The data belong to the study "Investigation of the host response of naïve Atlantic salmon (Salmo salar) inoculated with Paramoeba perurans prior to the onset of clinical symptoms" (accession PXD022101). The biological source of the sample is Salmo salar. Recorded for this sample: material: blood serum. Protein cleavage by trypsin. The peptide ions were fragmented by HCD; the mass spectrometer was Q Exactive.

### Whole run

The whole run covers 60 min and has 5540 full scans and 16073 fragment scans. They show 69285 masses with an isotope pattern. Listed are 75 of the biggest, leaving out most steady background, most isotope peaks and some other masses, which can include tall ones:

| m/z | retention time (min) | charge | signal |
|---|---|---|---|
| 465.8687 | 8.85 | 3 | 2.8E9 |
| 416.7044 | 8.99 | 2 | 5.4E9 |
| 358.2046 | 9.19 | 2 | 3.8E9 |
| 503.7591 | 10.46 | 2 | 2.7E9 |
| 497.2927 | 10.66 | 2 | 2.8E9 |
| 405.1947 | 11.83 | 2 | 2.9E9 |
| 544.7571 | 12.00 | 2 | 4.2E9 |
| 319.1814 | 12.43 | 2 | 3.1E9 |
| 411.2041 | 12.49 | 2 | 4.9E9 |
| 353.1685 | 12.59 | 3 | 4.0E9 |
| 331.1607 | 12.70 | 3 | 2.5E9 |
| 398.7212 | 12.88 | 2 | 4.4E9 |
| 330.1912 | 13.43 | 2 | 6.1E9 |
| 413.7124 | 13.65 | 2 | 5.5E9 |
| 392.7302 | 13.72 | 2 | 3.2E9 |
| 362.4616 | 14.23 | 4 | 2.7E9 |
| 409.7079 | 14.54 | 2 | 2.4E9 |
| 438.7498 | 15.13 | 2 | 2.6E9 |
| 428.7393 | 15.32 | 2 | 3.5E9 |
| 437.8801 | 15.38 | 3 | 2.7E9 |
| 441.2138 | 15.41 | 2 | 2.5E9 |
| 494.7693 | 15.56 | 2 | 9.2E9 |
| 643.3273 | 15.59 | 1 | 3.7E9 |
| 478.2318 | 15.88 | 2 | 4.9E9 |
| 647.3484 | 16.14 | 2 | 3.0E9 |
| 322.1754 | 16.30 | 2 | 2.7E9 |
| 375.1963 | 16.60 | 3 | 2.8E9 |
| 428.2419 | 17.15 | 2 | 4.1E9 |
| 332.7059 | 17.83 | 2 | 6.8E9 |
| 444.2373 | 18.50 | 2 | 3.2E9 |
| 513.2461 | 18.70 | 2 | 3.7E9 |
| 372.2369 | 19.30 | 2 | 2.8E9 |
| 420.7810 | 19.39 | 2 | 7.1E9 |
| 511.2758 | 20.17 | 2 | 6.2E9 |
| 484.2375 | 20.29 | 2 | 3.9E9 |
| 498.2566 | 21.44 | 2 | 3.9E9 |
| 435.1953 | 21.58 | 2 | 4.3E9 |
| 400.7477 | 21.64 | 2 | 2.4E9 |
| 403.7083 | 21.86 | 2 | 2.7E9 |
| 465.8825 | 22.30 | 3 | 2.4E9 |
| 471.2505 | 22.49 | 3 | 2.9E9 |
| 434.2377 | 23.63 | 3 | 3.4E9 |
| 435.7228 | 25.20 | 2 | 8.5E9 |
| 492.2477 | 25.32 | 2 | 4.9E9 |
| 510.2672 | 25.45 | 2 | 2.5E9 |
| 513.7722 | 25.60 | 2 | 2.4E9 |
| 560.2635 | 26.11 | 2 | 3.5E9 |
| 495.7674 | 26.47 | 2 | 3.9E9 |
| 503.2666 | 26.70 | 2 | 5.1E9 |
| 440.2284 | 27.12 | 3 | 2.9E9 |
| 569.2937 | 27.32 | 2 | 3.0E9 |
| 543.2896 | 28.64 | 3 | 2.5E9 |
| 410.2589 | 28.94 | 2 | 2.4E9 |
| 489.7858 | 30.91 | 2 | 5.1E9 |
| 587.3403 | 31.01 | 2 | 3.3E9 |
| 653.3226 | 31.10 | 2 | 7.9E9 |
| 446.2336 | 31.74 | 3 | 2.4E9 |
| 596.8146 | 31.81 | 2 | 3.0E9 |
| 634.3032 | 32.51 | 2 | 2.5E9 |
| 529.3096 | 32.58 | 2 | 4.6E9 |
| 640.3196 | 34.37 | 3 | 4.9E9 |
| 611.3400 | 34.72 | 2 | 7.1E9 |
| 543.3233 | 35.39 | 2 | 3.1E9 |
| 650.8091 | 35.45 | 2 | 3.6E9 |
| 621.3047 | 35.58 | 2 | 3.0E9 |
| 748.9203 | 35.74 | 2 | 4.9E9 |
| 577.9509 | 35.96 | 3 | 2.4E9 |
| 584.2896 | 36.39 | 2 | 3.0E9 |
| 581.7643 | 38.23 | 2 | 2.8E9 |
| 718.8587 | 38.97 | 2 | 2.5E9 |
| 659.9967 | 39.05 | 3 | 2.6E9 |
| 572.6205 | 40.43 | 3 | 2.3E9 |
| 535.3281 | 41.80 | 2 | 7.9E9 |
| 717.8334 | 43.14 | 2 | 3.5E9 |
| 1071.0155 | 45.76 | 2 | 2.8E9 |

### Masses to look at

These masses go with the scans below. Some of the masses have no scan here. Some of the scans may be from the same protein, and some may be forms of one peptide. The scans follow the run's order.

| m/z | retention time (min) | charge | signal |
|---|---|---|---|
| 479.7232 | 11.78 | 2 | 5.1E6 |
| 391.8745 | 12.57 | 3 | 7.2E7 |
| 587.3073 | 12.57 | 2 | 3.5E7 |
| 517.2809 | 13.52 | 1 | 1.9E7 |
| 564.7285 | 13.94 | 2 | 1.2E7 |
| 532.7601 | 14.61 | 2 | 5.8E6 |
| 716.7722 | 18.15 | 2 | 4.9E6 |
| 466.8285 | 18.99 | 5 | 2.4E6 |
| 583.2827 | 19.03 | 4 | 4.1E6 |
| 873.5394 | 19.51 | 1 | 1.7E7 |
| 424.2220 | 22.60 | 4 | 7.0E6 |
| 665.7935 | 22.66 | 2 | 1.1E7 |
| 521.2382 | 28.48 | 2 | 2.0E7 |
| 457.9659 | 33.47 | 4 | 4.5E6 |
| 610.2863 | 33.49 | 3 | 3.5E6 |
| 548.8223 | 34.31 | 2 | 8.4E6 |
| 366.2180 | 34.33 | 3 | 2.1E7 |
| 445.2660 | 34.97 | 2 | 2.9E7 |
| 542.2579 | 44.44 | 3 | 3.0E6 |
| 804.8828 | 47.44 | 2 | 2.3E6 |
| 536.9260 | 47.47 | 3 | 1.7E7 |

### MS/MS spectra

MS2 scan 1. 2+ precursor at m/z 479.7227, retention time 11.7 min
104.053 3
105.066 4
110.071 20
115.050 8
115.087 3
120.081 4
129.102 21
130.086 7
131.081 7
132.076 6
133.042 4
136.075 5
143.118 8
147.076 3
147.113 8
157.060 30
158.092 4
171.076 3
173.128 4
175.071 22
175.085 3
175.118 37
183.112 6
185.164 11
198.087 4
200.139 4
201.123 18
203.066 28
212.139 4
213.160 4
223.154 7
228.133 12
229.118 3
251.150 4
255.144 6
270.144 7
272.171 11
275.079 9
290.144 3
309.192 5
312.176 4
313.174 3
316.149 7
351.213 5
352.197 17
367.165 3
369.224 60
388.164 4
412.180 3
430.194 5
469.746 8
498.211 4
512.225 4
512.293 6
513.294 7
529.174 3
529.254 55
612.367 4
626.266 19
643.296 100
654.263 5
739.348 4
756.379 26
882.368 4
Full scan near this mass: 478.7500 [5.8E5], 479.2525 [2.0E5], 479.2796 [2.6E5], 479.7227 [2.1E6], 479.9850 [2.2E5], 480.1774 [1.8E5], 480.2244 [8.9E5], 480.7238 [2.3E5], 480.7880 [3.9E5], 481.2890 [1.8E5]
Fragment matches:
- 175.118: y1
- 272.171: y2
- 369.224: y3
- 529.254: y4
- 643.296: y5
- 756.379: y6
- 203.066: b2
- 316.149: b3
- 430.194: b4
- 158.092: y1-NH3
- 255.144: y2-NH3
- 351.213: y3-H2O
- 352.197: y3-NH3
- 512.225: y4-NH3
- 626.266: y5-NH3
- 739.348: y6-NH3
- 412.180: b4-H2O
- 175.071: a2
- 200.139: internal IN-CO
- 201.123: internal DI-CO
- 228.133: internal IN
- 229.118: internal DI
- 275.079: internal NC(cam)
- 388.164: internal INC(cam)
- 133.042: imm(C(cam))
Sequence: SDINC(cam)PPR
Conf.: 0.99
Source protein: Carboxypeptidase N subunit 2 (zgc:153913, A0A1S3QZ02)

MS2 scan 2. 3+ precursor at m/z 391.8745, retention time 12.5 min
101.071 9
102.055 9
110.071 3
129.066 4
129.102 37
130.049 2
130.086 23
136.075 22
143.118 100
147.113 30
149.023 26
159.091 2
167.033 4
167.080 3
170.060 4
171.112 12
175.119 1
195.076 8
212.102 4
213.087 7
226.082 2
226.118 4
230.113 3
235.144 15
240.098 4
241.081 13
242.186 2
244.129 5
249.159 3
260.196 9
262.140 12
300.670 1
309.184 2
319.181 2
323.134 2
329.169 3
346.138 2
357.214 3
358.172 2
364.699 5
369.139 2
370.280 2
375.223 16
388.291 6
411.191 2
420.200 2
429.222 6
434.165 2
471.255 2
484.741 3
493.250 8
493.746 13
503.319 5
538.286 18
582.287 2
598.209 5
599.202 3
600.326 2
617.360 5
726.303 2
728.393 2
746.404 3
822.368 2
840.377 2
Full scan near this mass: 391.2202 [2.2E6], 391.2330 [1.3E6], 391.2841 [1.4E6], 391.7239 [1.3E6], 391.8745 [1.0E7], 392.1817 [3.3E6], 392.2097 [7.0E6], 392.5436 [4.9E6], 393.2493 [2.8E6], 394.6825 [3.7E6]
Fragment matches:
- 147.113: y1
- 260.196: y2
- 388.291: y3
- 503.319: y4
- 617.360: y5
- 309.184: y5^2
- 746.404: y6
- 171.112: b2
- 129.102: y1-H2O
- 130.086: y1-NH3
- 242.186: y2-H2O
- 370.280: y3-H2O
- 300.670: y5-NH3^2
- 728.393: y6-H2O
- 364.699: y6-H2O^2
- 429.222: y7-H2O^2
- 493.250: y8-H2O^2
- 493.746: y8-NH3^2
- 411.191: b4-NH3
- 143.118: a2
- 244.129: internal DK
- 357.214: internal DKL
- 358.172: internal NDK
- 471.255: internal NDKL
- 101.071: imm(Q)
- 102.055: imm(E)
Sequence: GLQEENDKLK
Conf.: 0.99
Source protein: Leucine-rich repeat-containing protein DDB_G0290503 isoform X1 (LOC106569441, A0ABM3CUI0)

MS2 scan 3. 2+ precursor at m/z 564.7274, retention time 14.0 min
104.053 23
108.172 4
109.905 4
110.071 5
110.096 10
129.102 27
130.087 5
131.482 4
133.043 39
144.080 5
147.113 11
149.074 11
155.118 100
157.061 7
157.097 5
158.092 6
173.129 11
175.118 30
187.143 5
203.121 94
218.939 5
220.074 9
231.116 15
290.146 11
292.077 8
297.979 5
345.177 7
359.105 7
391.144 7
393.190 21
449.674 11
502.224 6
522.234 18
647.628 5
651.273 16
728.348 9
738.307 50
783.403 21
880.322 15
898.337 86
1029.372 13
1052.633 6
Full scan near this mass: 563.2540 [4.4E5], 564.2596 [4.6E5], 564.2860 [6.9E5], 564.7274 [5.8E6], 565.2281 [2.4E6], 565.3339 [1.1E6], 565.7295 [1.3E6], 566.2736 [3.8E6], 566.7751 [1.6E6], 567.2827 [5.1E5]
Fragment matches:
- 175.118: y1
- 393.190: y3
- 522.234: y4
- 651.273: y5
- 738.307: y6
- 898.337: y7
- 449.674: y7^2
- 1029.372: y8
- 231.116: b2
- 391.144: b3
- 158.092: y1-NH3
- 880.322: y7-H2O
- 203.121: a2
- 292.077: internal MC(cam)
- 104.053: imm(M)
- 133.043: imm(C(cam))
Sequence: VMC(cam)SEESMR
Conf.: 0.99
Source protein: Carboxypeptidase N subunit 2 (zgc:153913, A0A1S3QZ02)

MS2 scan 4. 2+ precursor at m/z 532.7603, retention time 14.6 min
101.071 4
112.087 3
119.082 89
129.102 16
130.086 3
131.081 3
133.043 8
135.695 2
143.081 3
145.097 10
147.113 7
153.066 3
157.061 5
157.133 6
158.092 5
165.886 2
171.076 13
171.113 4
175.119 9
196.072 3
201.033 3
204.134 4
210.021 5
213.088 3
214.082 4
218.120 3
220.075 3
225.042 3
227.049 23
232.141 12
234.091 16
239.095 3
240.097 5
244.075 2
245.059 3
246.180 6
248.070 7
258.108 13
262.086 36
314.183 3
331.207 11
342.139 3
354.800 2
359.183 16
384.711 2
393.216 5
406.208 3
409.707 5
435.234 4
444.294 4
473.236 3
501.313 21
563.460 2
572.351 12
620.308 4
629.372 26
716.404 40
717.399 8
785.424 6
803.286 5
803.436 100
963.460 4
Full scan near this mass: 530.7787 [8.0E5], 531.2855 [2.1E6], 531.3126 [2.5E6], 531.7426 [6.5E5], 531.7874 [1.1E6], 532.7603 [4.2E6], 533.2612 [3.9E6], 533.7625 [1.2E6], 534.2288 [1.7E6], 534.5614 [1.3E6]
Fragment matches:
- 175.119: y1
- 232.141: y2
- 331.207: y3
- 444.294: y4
- 501.313: y5
- 572.351: y6
- 629.372: y7
- 716.404: y8
- 803.436: y9
- 963.460: y10
- 262.086: b2
- 158.092: y1-NH3
- 314.183: y3-NH3
- 785.424: y9-H2O
- 393.216: y9-H2O^2
- 473.236: y10-H2O^2
- 244.075: b2-H2O
- 234.091: a2
- 171.113: internal GL
- 220.075: internal C(cam)S-CO
- 248.070: internal C(cam)S
- 112.087: imm(R-NH3)
- 133.043: imm(C(cam))
Sequence: TC(cam)SSGAGLVGR
Conf.: 0.99
Source protein: Clusterin (CLUS, C0H9Y2)

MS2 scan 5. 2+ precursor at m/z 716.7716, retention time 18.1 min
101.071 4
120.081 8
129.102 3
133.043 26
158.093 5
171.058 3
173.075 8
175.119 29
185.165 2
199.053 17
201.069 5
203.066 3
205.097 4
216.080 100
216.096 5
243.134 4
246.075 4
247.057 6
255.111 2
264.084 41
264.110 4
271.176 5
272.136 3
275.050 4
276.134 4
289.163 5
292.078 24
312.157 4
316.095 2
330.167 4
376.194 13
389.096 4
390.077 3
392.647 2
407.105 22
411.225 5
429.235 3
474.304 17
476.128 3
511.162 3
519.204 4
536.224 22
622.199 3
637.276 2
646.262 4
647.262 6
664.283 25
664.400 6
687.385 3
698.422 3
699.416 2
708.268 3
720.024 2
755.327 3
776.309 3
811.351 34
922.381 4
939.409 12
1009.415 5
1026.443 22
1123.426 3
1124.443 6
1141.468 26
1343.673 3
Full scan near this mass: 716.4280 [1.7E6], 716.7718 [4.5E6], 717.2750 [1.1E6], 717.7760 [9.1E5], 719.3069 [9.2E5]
Fragment matches:
- 175.119: y1
- 289.163: y2
- 376.194: y3
- 536.224: y4
- 664.283: y5
- 811.351: y6
- 939.409: y7
- 1026.443: y8
- 1141.468: y9
- 292.078: b2
- 407.105: b3
- 622.199: b5
- 158.093: y1-NH3
- 272.136: y2-NH3
- 647.262: y5-NH3
- 922.381: y7-NH3
- 1009.415: y8-NH3
- 1124.443: y9-NH3
- 389.096: b3-H2O
- 476.128: b4-H2O
- 133.043: a1
- 264.084: a2
- 203.066: internal DS
- 216.096: internal SQ
- 276.134: internal QF
- 101.071: imm(Q)
- 120.081: imm(F)
Sequence: C(cam)MDSQFQC(cam)SNR
Conf.: 0.99
Source protein: Complement factor H (LOC106599177, A0A1S3R0V0)

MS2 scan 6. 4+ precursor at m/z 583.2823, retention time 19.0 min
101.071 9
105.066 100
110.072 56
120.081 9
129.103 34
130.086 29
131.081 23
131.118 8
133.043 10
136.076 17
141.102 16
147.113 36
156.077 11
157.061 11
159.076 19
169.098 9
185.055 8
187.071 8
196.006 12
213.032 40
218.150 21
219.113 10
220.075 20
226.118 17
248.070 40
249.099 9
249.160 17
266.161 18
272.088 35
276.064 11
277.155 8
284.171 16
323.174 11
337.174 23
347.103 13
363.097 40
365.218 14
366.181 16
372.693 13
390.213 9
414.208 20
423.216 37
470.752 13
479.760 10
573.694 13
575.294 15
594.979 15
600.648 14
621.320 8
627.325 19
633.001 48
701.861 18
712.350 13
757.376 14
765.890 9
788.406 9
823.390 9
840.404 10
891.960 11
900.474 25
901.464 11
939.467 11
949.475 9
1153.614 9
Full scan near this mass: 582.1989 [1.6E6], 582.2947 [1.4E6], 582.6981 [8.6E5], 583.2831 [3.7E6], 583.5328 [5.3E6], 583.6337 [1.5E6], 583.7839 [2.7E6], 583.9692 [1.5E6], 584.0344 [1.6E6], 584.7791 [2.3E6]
Fragment matches:
- 147.113: y1
- 284.171: y2
- 575.294: y4
- 712.350: y5
- 840.404: y6
- 939.467: y7
- 1153.614: y9
- 900.474: y15^2
- 600.648: y15^3
- 633.001: y16^3
- 248.070: b2
- 363.097: b3
- 129.103: y1-H2O
- 130.086: y1-NH3
- 266.161: y2-H2O
- 823.390: y6-NH3
- 891.960: y15-NH3^2
- 220.075: a2
- 347.103: internal C(cam)DA
- 101.071: imm(Q)
- 110.072: imm(H)
- 133.043: imm(C(cam))
- 136.076: imm(Y)
Sequence: SC(cam)DAPPQVNHATIVQHYQHK
Conf.: 0.99
Source protein: Complement factor H (LOC106599177, A0A1S3R0V0)

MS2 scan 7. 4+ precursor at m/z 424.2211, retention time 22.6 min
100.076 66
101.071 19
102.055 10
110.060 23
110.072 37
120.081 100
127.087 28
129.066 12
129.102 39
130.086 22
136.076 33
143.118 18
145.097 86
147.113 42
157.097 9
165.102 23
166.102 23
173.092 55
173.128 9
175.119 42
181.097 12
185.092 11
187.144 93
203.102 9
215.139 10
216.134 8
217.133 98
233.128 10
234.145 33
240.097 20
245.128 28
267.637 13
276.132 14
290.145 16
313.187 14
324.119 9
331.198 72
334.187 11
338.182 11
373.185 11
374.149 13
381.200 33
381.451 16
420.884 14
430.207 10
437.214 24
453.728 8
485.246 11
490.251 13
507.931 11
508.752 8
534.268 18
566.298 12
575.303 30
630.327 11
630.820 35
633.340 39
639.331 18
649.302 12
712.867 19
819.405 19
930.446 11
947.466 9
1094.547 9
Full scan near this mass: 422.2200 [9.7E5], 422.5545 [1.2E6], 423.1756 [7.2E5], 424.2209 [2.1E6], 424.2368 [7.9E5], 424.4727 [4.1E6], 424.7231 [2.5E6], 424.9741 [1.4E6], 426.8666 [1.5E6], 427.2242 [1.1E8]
Fragment matches:
- 147.113: y1
- 234.145: y2
- 331.198: y3
- 166.102: y3^2
- 490.251: y8^2
- 575.303: y10^2
- 639.331: y11^2
- 712.867: y12^2
- 507.931: y13^3
- 381.200: y13^4
- 173.092: b2
- 129.102: y1-H2O
- 130.086: y1-NH3
- 216.134: y2-H2O
- 313.187: y3-H2O
- 157.097: y3-H2O^2
- 566.298: y10-H2O^2
- 630.327: y11-H2O^2
- 630.820: y11-NH3^2
- 145.097: a2
- 185.092: internal PS
- 217.133: internal PF-CO
- 245.128: internal PF
- 276.132: internal FQ
- 373.185: internal PFQ
- 430.207: internal PFQG
- 101.071: imm(Q)
- 102.055: imm(E)
- 110.072: imm(H)
- 120.081: imm(F)
- 381.451: y13^4 iso1
Sequence: ATPFQGLEERPHPSK
Conf.: 0.99
Source protein: Carboxypeptidase N subunit 2 (zgc:153913, A0A1S3QZ02)

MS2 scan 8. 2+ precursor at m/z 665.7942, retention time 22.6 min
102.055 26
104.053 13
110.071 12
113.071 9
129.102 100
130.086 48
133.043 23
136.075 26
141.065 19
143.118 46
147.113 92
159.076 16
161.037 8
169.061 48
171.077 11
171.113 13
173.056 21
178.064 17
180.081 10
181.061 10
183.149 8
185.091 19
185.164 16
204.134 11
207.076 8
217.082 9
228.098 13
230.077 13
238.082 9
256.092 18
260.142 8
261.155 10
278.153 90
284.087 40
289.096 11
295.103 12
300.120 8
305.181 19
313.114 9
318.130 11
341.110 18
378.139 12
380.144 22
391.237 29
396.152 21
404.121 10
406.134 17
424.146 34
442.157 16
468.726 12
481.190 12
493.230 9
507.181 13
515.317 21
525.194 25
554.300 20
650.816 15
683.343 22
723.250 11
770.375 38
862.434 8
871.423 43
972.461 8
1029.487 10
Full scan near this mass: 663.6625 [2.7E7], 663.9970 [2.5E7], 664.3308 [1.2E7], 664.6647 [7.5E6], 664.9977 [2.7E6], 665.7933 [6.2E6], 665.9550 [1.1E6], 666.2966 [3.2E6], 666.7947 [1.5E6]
Fragment matches:
- 147.113: y1
- 278.153: y2
- 391.237: y3
- 554.300: y4
- 683.343: y5
- 770.375: y6
- 871.423: y7
- 972.461: y8
- 1029.487: y9
- 129.102: y1-H2O
- 130.086: y1-NH3
- 260.142: y2-H2O
- 169.061: b2-H2O
- 284.087: b3-H2O
- 341.110: b4-H2O
- 442.157: b5-H2O
- 102.055: a1
- 159.076: a2
- 173.056: internal GD
- 217.082: internal SE
- 230.077: internal GDG
- 300.120: internal TSE-H2O
- 318.130: internal TSE
- 380.144: internal SEY
- 481.190: internal TSEY
- 493.230: internal SEYI
- 104.053: imm(M)
- 136.075: imm(Y)
Sequence: EGDGTTSEYIMK
Conf.: 0.99
Source protein: Carboxypeptidase N subunit 2 (zgc:153913, A0A1S3QZ02)

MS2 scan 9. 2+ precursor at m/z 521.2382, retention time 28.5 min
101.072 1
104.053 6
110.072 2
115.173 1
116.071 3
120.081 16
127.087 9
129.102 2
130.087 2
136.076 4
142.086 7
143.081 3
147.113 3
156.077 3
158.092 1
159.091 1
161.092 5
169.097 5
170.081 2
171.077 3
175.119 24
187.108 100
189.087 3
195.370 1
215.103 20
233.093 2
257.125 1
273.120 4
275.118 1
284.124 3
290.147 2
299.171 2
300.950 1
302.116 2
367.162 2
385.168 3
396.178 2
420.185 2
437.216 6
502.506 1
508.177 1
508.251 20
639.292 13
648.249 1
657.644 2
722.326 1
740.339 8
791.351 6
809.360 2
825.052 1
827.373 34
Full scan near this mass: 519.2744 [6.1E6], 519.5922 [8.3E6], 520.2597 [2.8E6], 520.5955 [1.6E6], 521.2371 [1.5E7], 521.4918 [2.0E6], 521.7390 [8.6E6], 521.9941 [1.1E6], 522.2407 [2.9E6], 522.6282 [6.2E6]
Fragment matches:
- 175.119: y1
- 290.147: y2
- 437.216: y3
- 508.251: y4
- 639.292: y5
- 740.339: y6
- 827.373: y7
- 215.103: b2
- 158.092: y1-NH3
- 273.120: y2-NH3
- 420.185: y3-NH3
- 722.326: y6-H2O
- 809.360: y7-H2O
- 284.124: b3-H2O
- 385.168: b4-H2O
- 187.108: a2
- 161.092: internal ST-CO
- 171.077: internal ST-H2O
- 189.087: internal ST
- 104.053: imm(M)
- 120.081: imm(F)
Sequence: DVSTMAFDR
Conf.: 0.99
Source protein: Carboxypeptidase N subunit 2 (zgc:153913, A0A1S3QZ02)

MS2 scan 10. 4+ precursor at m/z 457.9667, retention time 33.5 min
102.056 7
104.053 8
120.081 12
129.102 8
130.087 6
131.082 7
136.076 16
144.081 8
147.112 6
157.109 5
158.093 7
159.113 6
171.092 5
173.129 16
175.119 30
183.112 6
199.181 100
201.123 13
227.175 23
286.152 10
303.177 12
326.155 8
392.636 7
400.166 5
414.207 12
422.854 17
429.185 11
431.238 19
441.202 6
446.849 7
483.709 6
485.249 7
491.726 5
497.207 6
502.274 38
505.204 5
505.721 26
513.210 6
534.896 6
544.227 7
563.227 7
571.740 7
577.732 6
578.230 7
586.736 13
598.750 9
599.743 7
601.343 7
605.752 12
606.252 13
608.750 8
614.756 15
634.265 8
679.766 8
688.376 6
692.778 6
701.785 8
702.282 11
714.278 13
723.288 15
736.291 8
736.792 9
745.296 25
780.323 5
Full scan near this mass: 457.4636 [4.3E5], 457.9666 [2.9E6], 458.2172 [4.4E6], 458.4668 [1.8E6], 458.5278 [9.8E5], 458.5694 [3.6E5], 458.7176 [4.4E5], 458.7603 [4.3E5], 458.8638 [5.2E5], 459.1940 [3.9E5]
Fragment matches:
- 175.119: y1
- 303.177: y2
- 431.238: y3
- 502.274: y4
- 601.343: y5
- 688.376: y6
- 544.227: y9^2
- 608.750: y10^2
- 701.785: y12^2
- 745.296: y13^2
- 227.175: b2
- 157.109: y1-H2O
- 158.093: y1-NH3
- 286.152: y2-NH3
- 414.207: y3-NH3
- 485.249: y4-NH3
- 599.743: y10-H2O^2
- 692.778: y12-H2O^2
- 736.291: y13-H2O^2
- 736.792: y13-NH3^2
- 199.181: a2
- 173.129: internal LS-CO
- 183.112: internal LS-H2O
- 201.123: internal LS
- 102.056: imm(E)
- 104.053: imm(M)
- 702.282: y12^2 iso1
Sequence: IILSADETEMSVAQQR with a calcium ion in place of two protons (+37.947 Da); the site is not settled
Conf.: 0.90
Source protein: Leucine-rich repeat-containing protein DDB_G0290503 isoform X1 (LOC106569441, A0ABM3CUI0)

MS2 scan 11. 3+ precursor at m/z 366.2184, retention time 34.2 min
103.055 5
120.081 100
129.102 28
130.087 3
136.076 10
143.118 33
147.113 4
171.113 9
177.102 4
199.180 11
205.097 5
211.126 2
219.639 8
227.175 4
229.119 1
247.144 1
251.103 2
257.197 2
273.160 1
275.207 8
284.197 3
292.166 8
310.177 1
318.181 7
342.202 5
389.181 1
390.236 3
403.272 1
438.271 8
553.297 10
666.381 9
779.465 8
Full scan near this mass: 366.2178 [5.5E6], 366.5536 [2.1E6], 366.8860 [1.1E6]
Fragment matches:
- 147.113: y1
- 275.207: y2
- 438.271: y3
- 219.639: y3^2
- 553.297: y4
- 666.381: y5
- 779.465: y6
- 390.236: y6^2
- 205.097: b2
- 318.181: b3
- 129.102: y1-H2O
- 130.087: y1-NH3
- 257.197: y2-H2O
- 211.126: y3-NH3^2
- 177.102: a2
- 143.118: internal GI-CO
- 171.113: internal GI
- 199.180: internal IL-CO
- 227.175: internal IL
- 229.119: internal LD
- 284.197: internal GIL
- 292.166: internal YK
- 342.202: internal LLD
- 120.081: imm(F)
- 136.076: imm(Y)
Sequence: FGILLDYKK
Conf.: 0.99
Source protein: Leucine-rich repeat-containing protein DDB_G0290503 isoform X1 (LOC106569441, A0ABM3CUI0)

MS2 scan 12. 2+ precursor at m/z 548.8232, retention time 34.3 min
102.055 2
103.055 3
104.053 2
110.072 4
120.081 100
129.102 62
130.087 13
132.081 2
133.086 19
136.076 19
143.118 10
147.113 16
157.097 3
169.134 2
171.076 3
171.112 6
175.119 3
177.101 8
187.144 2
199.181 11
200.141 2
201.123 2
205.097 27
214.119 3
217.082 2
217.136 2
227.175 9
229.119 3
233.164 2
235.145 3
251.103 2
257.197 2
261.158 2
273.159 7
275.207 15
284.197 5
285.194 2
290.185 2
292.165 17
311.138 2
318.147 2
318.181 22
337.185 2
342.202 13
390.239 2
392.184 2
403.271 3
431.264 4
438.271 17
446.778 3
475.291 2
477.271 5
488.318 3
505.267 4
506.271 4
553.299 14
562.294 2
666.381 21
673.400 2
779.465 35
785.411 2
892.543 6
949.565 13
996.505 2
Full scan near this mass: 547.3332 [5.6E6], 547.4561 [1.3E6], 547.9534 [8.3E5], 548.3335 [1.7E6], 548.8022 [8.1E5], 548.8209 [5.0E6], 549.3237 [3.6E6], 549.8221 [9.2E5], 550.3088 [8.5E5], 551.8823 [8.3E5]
Same neutral mass as scan 11, at another charge and at about the same time. The peaks in common include scan 11's b3, y1, y2, y3, y4, y5, y6 and y6^2.
Fragment matches:
- 147.113: y1
- 275.207: y2
- 438.271: y3
- 553.299: y4
- 666.381: y5
- 779.465: y6
- 390.239: y6^2
- 892.543: y7
- 446.778: y7^2
- 949.565: y8
- 475.291: y8^2
- 205.097: b2
- 318.181: b3
- 431.264: b4
- 129.102: y1-H2O
- 130.087: y1-NH3
- 257.197: y2-H2O
- 177.101: a2
- 290.185: a3
- 403.271: a4
- 143.118: internal GI-CO
- 171.112: internal GI
- 199.181: internal IL-CO
- 201.123: internal LD-CO
- 227.175: internal IL
- 229.119: internal LD
- 284.197: internal GIL
- 292.165: internal YK
- 342.202: internal LLD
- 392.184: internal LDY
- 505.267: internal LLDY
- 120.081: imm(F)
- 136.076: imm(Y)
Sequence: FGILLDYKK
Conf.: 0.99
Source protein: Leucine-rich repeat-containing protein DDB_G0290503 isoform X1 (LOC106569441, A0ABM3CUI0)

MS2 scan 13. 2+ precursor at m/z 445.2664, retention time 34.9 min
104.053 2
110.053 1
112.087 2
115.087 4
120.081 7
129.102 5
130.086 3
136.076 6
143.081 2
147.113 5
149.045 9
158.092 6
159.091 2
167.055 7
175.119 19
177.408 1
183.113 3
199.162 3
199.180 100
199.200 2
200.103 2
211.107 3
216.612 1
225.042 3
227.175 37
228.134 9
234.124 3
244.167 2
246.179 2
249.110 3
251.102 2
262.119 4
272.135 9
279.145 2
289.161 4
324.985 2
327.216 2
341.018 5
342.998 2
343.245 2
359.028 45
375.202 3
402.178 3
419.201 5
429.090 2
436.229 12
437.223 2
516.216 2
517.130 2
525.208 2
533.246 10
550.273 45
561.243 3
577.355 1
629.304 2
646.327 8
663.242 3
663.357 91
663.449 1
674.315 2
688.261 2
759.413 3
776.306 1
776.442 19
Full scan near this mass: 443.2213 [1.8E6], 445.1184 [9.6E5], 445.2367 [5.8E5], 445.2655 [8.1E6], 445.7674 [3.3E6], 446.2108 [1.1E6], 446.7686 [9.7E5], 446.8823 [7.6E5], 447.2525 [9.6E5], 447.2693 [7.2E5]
Fragment matches:
- 175.119: y1
- 289.161: y2
- 436.229: y3
- 550.273: y4
- 663.357: y5
- 776.442: y6
- 227.175: b2
- 158.092: y1-NH3
- 272.135: y2-NH3
- 419.201: y3-NH3
- 533.246: y4-NH3
- 646.327: y5-NH3
- 759.413: y6-NH3
- 199.180: a2
- 228.134: internal LN
- 234.124: internal NF-CO
- 262.119: internal NF
- 375.202: internal LNF
- 112.087: imm(R-NH3)
- 120.081: imm(F)
Sequence: LLLNFNR
Conf.: 0.99
Source protein: Carboxypeptidase N subunit 2 (zgc:153913, A0A1S3QZ02)

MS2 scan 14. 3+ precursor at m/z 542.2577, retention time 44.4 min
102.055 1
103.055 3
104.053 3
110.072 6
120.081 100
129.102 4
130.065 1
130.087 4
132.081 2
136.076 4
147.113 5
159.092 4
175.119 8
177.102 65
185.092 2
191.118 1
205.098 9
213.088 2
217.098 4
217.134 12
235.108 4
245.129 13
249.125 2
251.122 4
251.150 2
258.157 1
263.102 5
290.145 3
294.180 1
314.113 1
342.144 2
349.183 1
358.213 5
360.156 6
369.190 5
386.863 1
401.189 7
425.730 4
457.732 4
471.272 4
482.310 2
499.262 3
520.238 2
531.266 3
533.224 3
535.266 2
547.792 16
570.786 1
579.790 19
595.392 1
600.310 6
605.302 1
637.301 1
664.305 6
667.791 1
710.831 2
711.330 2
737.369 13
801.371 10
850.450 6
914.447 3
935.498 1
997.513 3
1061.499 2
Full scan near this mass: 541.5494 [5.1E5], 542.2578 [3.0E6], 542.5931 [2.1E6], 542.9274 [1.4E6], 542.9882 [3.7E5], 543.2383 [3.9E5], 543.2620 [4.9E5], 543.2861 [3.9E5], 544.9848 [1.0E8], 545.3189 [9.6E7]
Fragment matches:
- 175.119: y1
- 535.266: y4
- 664.305: y5
- 801.371: y6
- 401.189: y6^2
- 914.447: y7
- 457.732: y7^2
- 1061.499: y8
- 531.266: y8^2
- 579.790: y9^2
- 637.301: y10^2
- 710.831: y11^2
- 205.098: b2
- 258.157: y2-CH4SO
- 600.310: y5-CH4SO
- 737.369: y6-CH4SO
- 369.190: y6-CH4SO^2
- 850.450: y7-CH4SO
- 425.730: y7-CH4SO^2
- 499.262: y8-CH4SO^2
- 547.792: y9-CH4SO^2
- 570.786: y9-H2O^2
- 605.302: y10-CH4SO^2
- 177.102: a2
- 185.092: internal DP-CO
- 213.088: internal DP
- 217.134: internal PF-CO
- 235.108: internal FD-CO
- 245.129: internal PF
- 251.150: internal LH
- 263.102: internal FD
- 358.213: internal PFL
- 360.156: internal FDP
- 102.055: imm(E)
- 104.053: imm(M)
- 110.072: imm(H)
- 120.081: imm(F)
- 711.330: y11^2 iso1
Sequence: GFFDPFLHENVM(ox)R
Conf.: 0.99
Source protein: Carboxypeptidase N subunit 2 (zgc:153913, A0A1S3QZ02)

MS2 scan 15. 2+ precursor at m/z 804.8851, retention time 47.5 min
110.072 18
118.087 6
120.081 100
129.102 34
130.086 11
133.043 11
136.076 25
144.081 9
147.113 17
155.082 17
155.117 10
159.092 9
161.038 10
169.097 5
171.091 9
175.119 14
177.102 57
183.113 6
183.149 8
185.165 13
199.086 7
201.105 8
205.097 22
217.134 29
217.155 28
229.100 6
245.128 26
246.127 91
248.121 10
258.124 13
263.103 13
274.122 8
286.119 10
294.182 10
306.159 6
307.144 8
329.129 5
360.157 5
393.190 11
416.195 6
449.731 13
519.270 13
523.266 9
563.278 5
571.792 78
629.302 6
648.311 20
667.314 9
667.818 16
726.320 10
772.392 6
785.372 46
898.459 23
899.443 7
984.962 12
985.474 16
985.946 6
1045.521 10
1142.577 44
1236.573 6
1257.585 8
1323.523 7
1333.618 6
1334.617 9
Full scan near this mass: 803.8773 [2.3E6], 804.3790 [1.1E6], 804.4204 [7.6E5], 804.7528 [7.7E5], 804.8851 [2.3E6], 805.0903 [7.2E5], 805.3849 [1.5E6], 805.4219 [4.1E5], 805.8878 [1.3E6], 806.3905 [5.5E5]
Against scan 14, this peptide measures about 16.00 Da lighter. Shared peaks include that scan's b2 and y1. Moved by the same mass, divided by the ion's charge: scan 14's y4 to 519.270, y5 to 648.311, y6 to 785.372, y6^2 to 393.190, y7 to 898.459.
Fragment matches:
- 175.119: y1
- 306.159: y2
- 519.270: y4
- 648.311: y5
- 785.372: y6
- 393.190: y6^2
- 898.459: y7
- 449.731: y7^2
- 1045.521: y8
- 523.266: y8^2
- 1142.577: y9
- 571.792: y9^2
- 629.302: y10^2
- 205.097: b2
- 563.278: y9-NH3^2
- 177.102: a2
- 217.134: internal PF-CO
- 245.128: internal PF
- 263.103: internal FD
- 360.157: internal FDP
- 110.072: imm(H)
- 120.081: imm(F)
Sequence: GFFDPFLHENVMR
Conf.: 0.99
Source protein: Carboxypeptidase N subunit 2 (zgc:153913, A0A1S3QZ02)

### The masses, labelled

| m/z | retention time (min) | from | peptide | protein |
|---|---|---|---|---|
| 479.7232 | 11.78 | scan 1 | SDINC(cam)PPR | Carboxypeptidase N subunit 2 (A0A1S3QZ02) |
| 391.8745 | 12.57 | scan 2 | GLQEENDKLK | Leucine-rich repeat-containing protein DDB_G0290503 isoform X1 (A0ABM3CUI0) |
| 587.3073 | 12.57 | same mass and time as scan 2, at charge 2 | GLQEENDKLK | Leucine-rich repeat-containing protein DDB_G0290503 isoform X1 (A0ABM3CUI0) |
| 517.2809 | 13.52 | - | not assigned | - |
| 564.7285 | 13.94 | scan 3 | VMC(cam)SEESMR | Carboxypeptidase N subunit 2 (A0A1S3QZ02) |
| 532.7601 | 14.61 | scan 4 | TC(cam)SSGAGLVGR | CLUS |
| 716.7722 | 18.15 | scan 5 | C(cam)MDSQFQC(cam)SNR | Complement factor H (A0A1S3R0V0) |
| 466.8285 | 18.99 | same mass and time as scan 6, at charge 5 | SC(cam)DAPPQVNHATIVQHYQHK | Complement factor H (A0A1S3R0V0) |
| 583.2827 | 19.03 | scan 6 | SC(cam)DAPPQVNHATIVQHYQHK | Complement factor H (A0A1S3R0V0) |
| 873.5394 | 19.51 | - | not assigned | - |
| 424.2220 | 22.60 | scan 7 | ATPFQGLEERPHPSK | Carboxypeptidase N subunit 2 (A0A1S3QZ02) |
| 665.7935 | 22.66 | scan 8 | EGDGTTSEYIMK | Carboxypeptidase N subunit 2 (A0A1S3QZ02) |
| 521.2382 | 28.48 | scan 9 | DVSTMAFDR | Carboxypeptidase N subunit 2 (A0A1S3QZ02) |
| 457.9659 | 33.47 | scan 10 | IILSADETEMSVAQQR with a calcium ion in place of two protons (+37.947 Da); the site is not settled | Leucine-rich repeat-containing protein DDB_G0290503 isoform X1 (A0ABM3CUI0) |
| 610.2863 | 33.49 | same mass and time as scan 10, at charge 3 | IILSADETEMSVAQQR with a calcium ion in place of two protons (+37.947 Da); the site is not settled | Leucine-rich repeat-containing protein DDB_G0290503 isoform X1 (A0ABM3CUI0) |
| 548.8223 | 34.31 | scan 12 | FGILLDYKK | Leucine-rich repeat-containing protein DDB_G0290503 isoform X1 (A0ABM3CUI0) |
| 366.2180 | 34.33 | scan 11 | FGILLDYKK | Leucine-rich repeat-containing protein DDB_G0290503 isoform X1 (A0ABM3CUI0) |
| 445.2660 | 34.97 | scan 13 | LLLNFNR | Carboxypeptidase N subunit 2 (A0A1S3QZ02) |
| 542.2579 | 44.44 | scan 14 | GFFDPFLHENVM(ox)R | Carboxypeptidase N subunit 2 (A0A1S3QZ02) |
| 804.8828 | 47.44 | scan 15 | GFFDPFLHENVMR | Carboxypeptidase N subunit 2 (A0A1S3QZ02) |
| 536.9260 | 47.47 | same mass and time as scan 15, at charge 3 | GFFDPFLHENVMR | Carboxypeptidase N subunit 2 (A0A1S3QZ02) |

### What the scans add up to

- Scans 1, 3, 7, 8, 9, 13, 14 and 15: 7 peptides of Carboxypeptidase N subunit 2 (zgc:153913, A0A1S3QZ02). These scans cover residues 22-29, 38-46, 92-100, 132-138, 382-394, 459-473 and 503-514 of its 532 residues.
- Scans 2, 10, 11 and 12: 3 peptides of Leucine-rich repeat-containing protein DDB_G0290503 isoform X1 (LOC106569441, A0ABM3CUI0). These scans cover residues 2113-2122, 2152-2167 and 2259-2267 of its 2322 residues.
- Scans 5 and 6: 2 peptides of Complement factor H (LOC106599177, A0A1S3R0V0). These scans cover residues 88-107 and 151-161 of its 192 residues.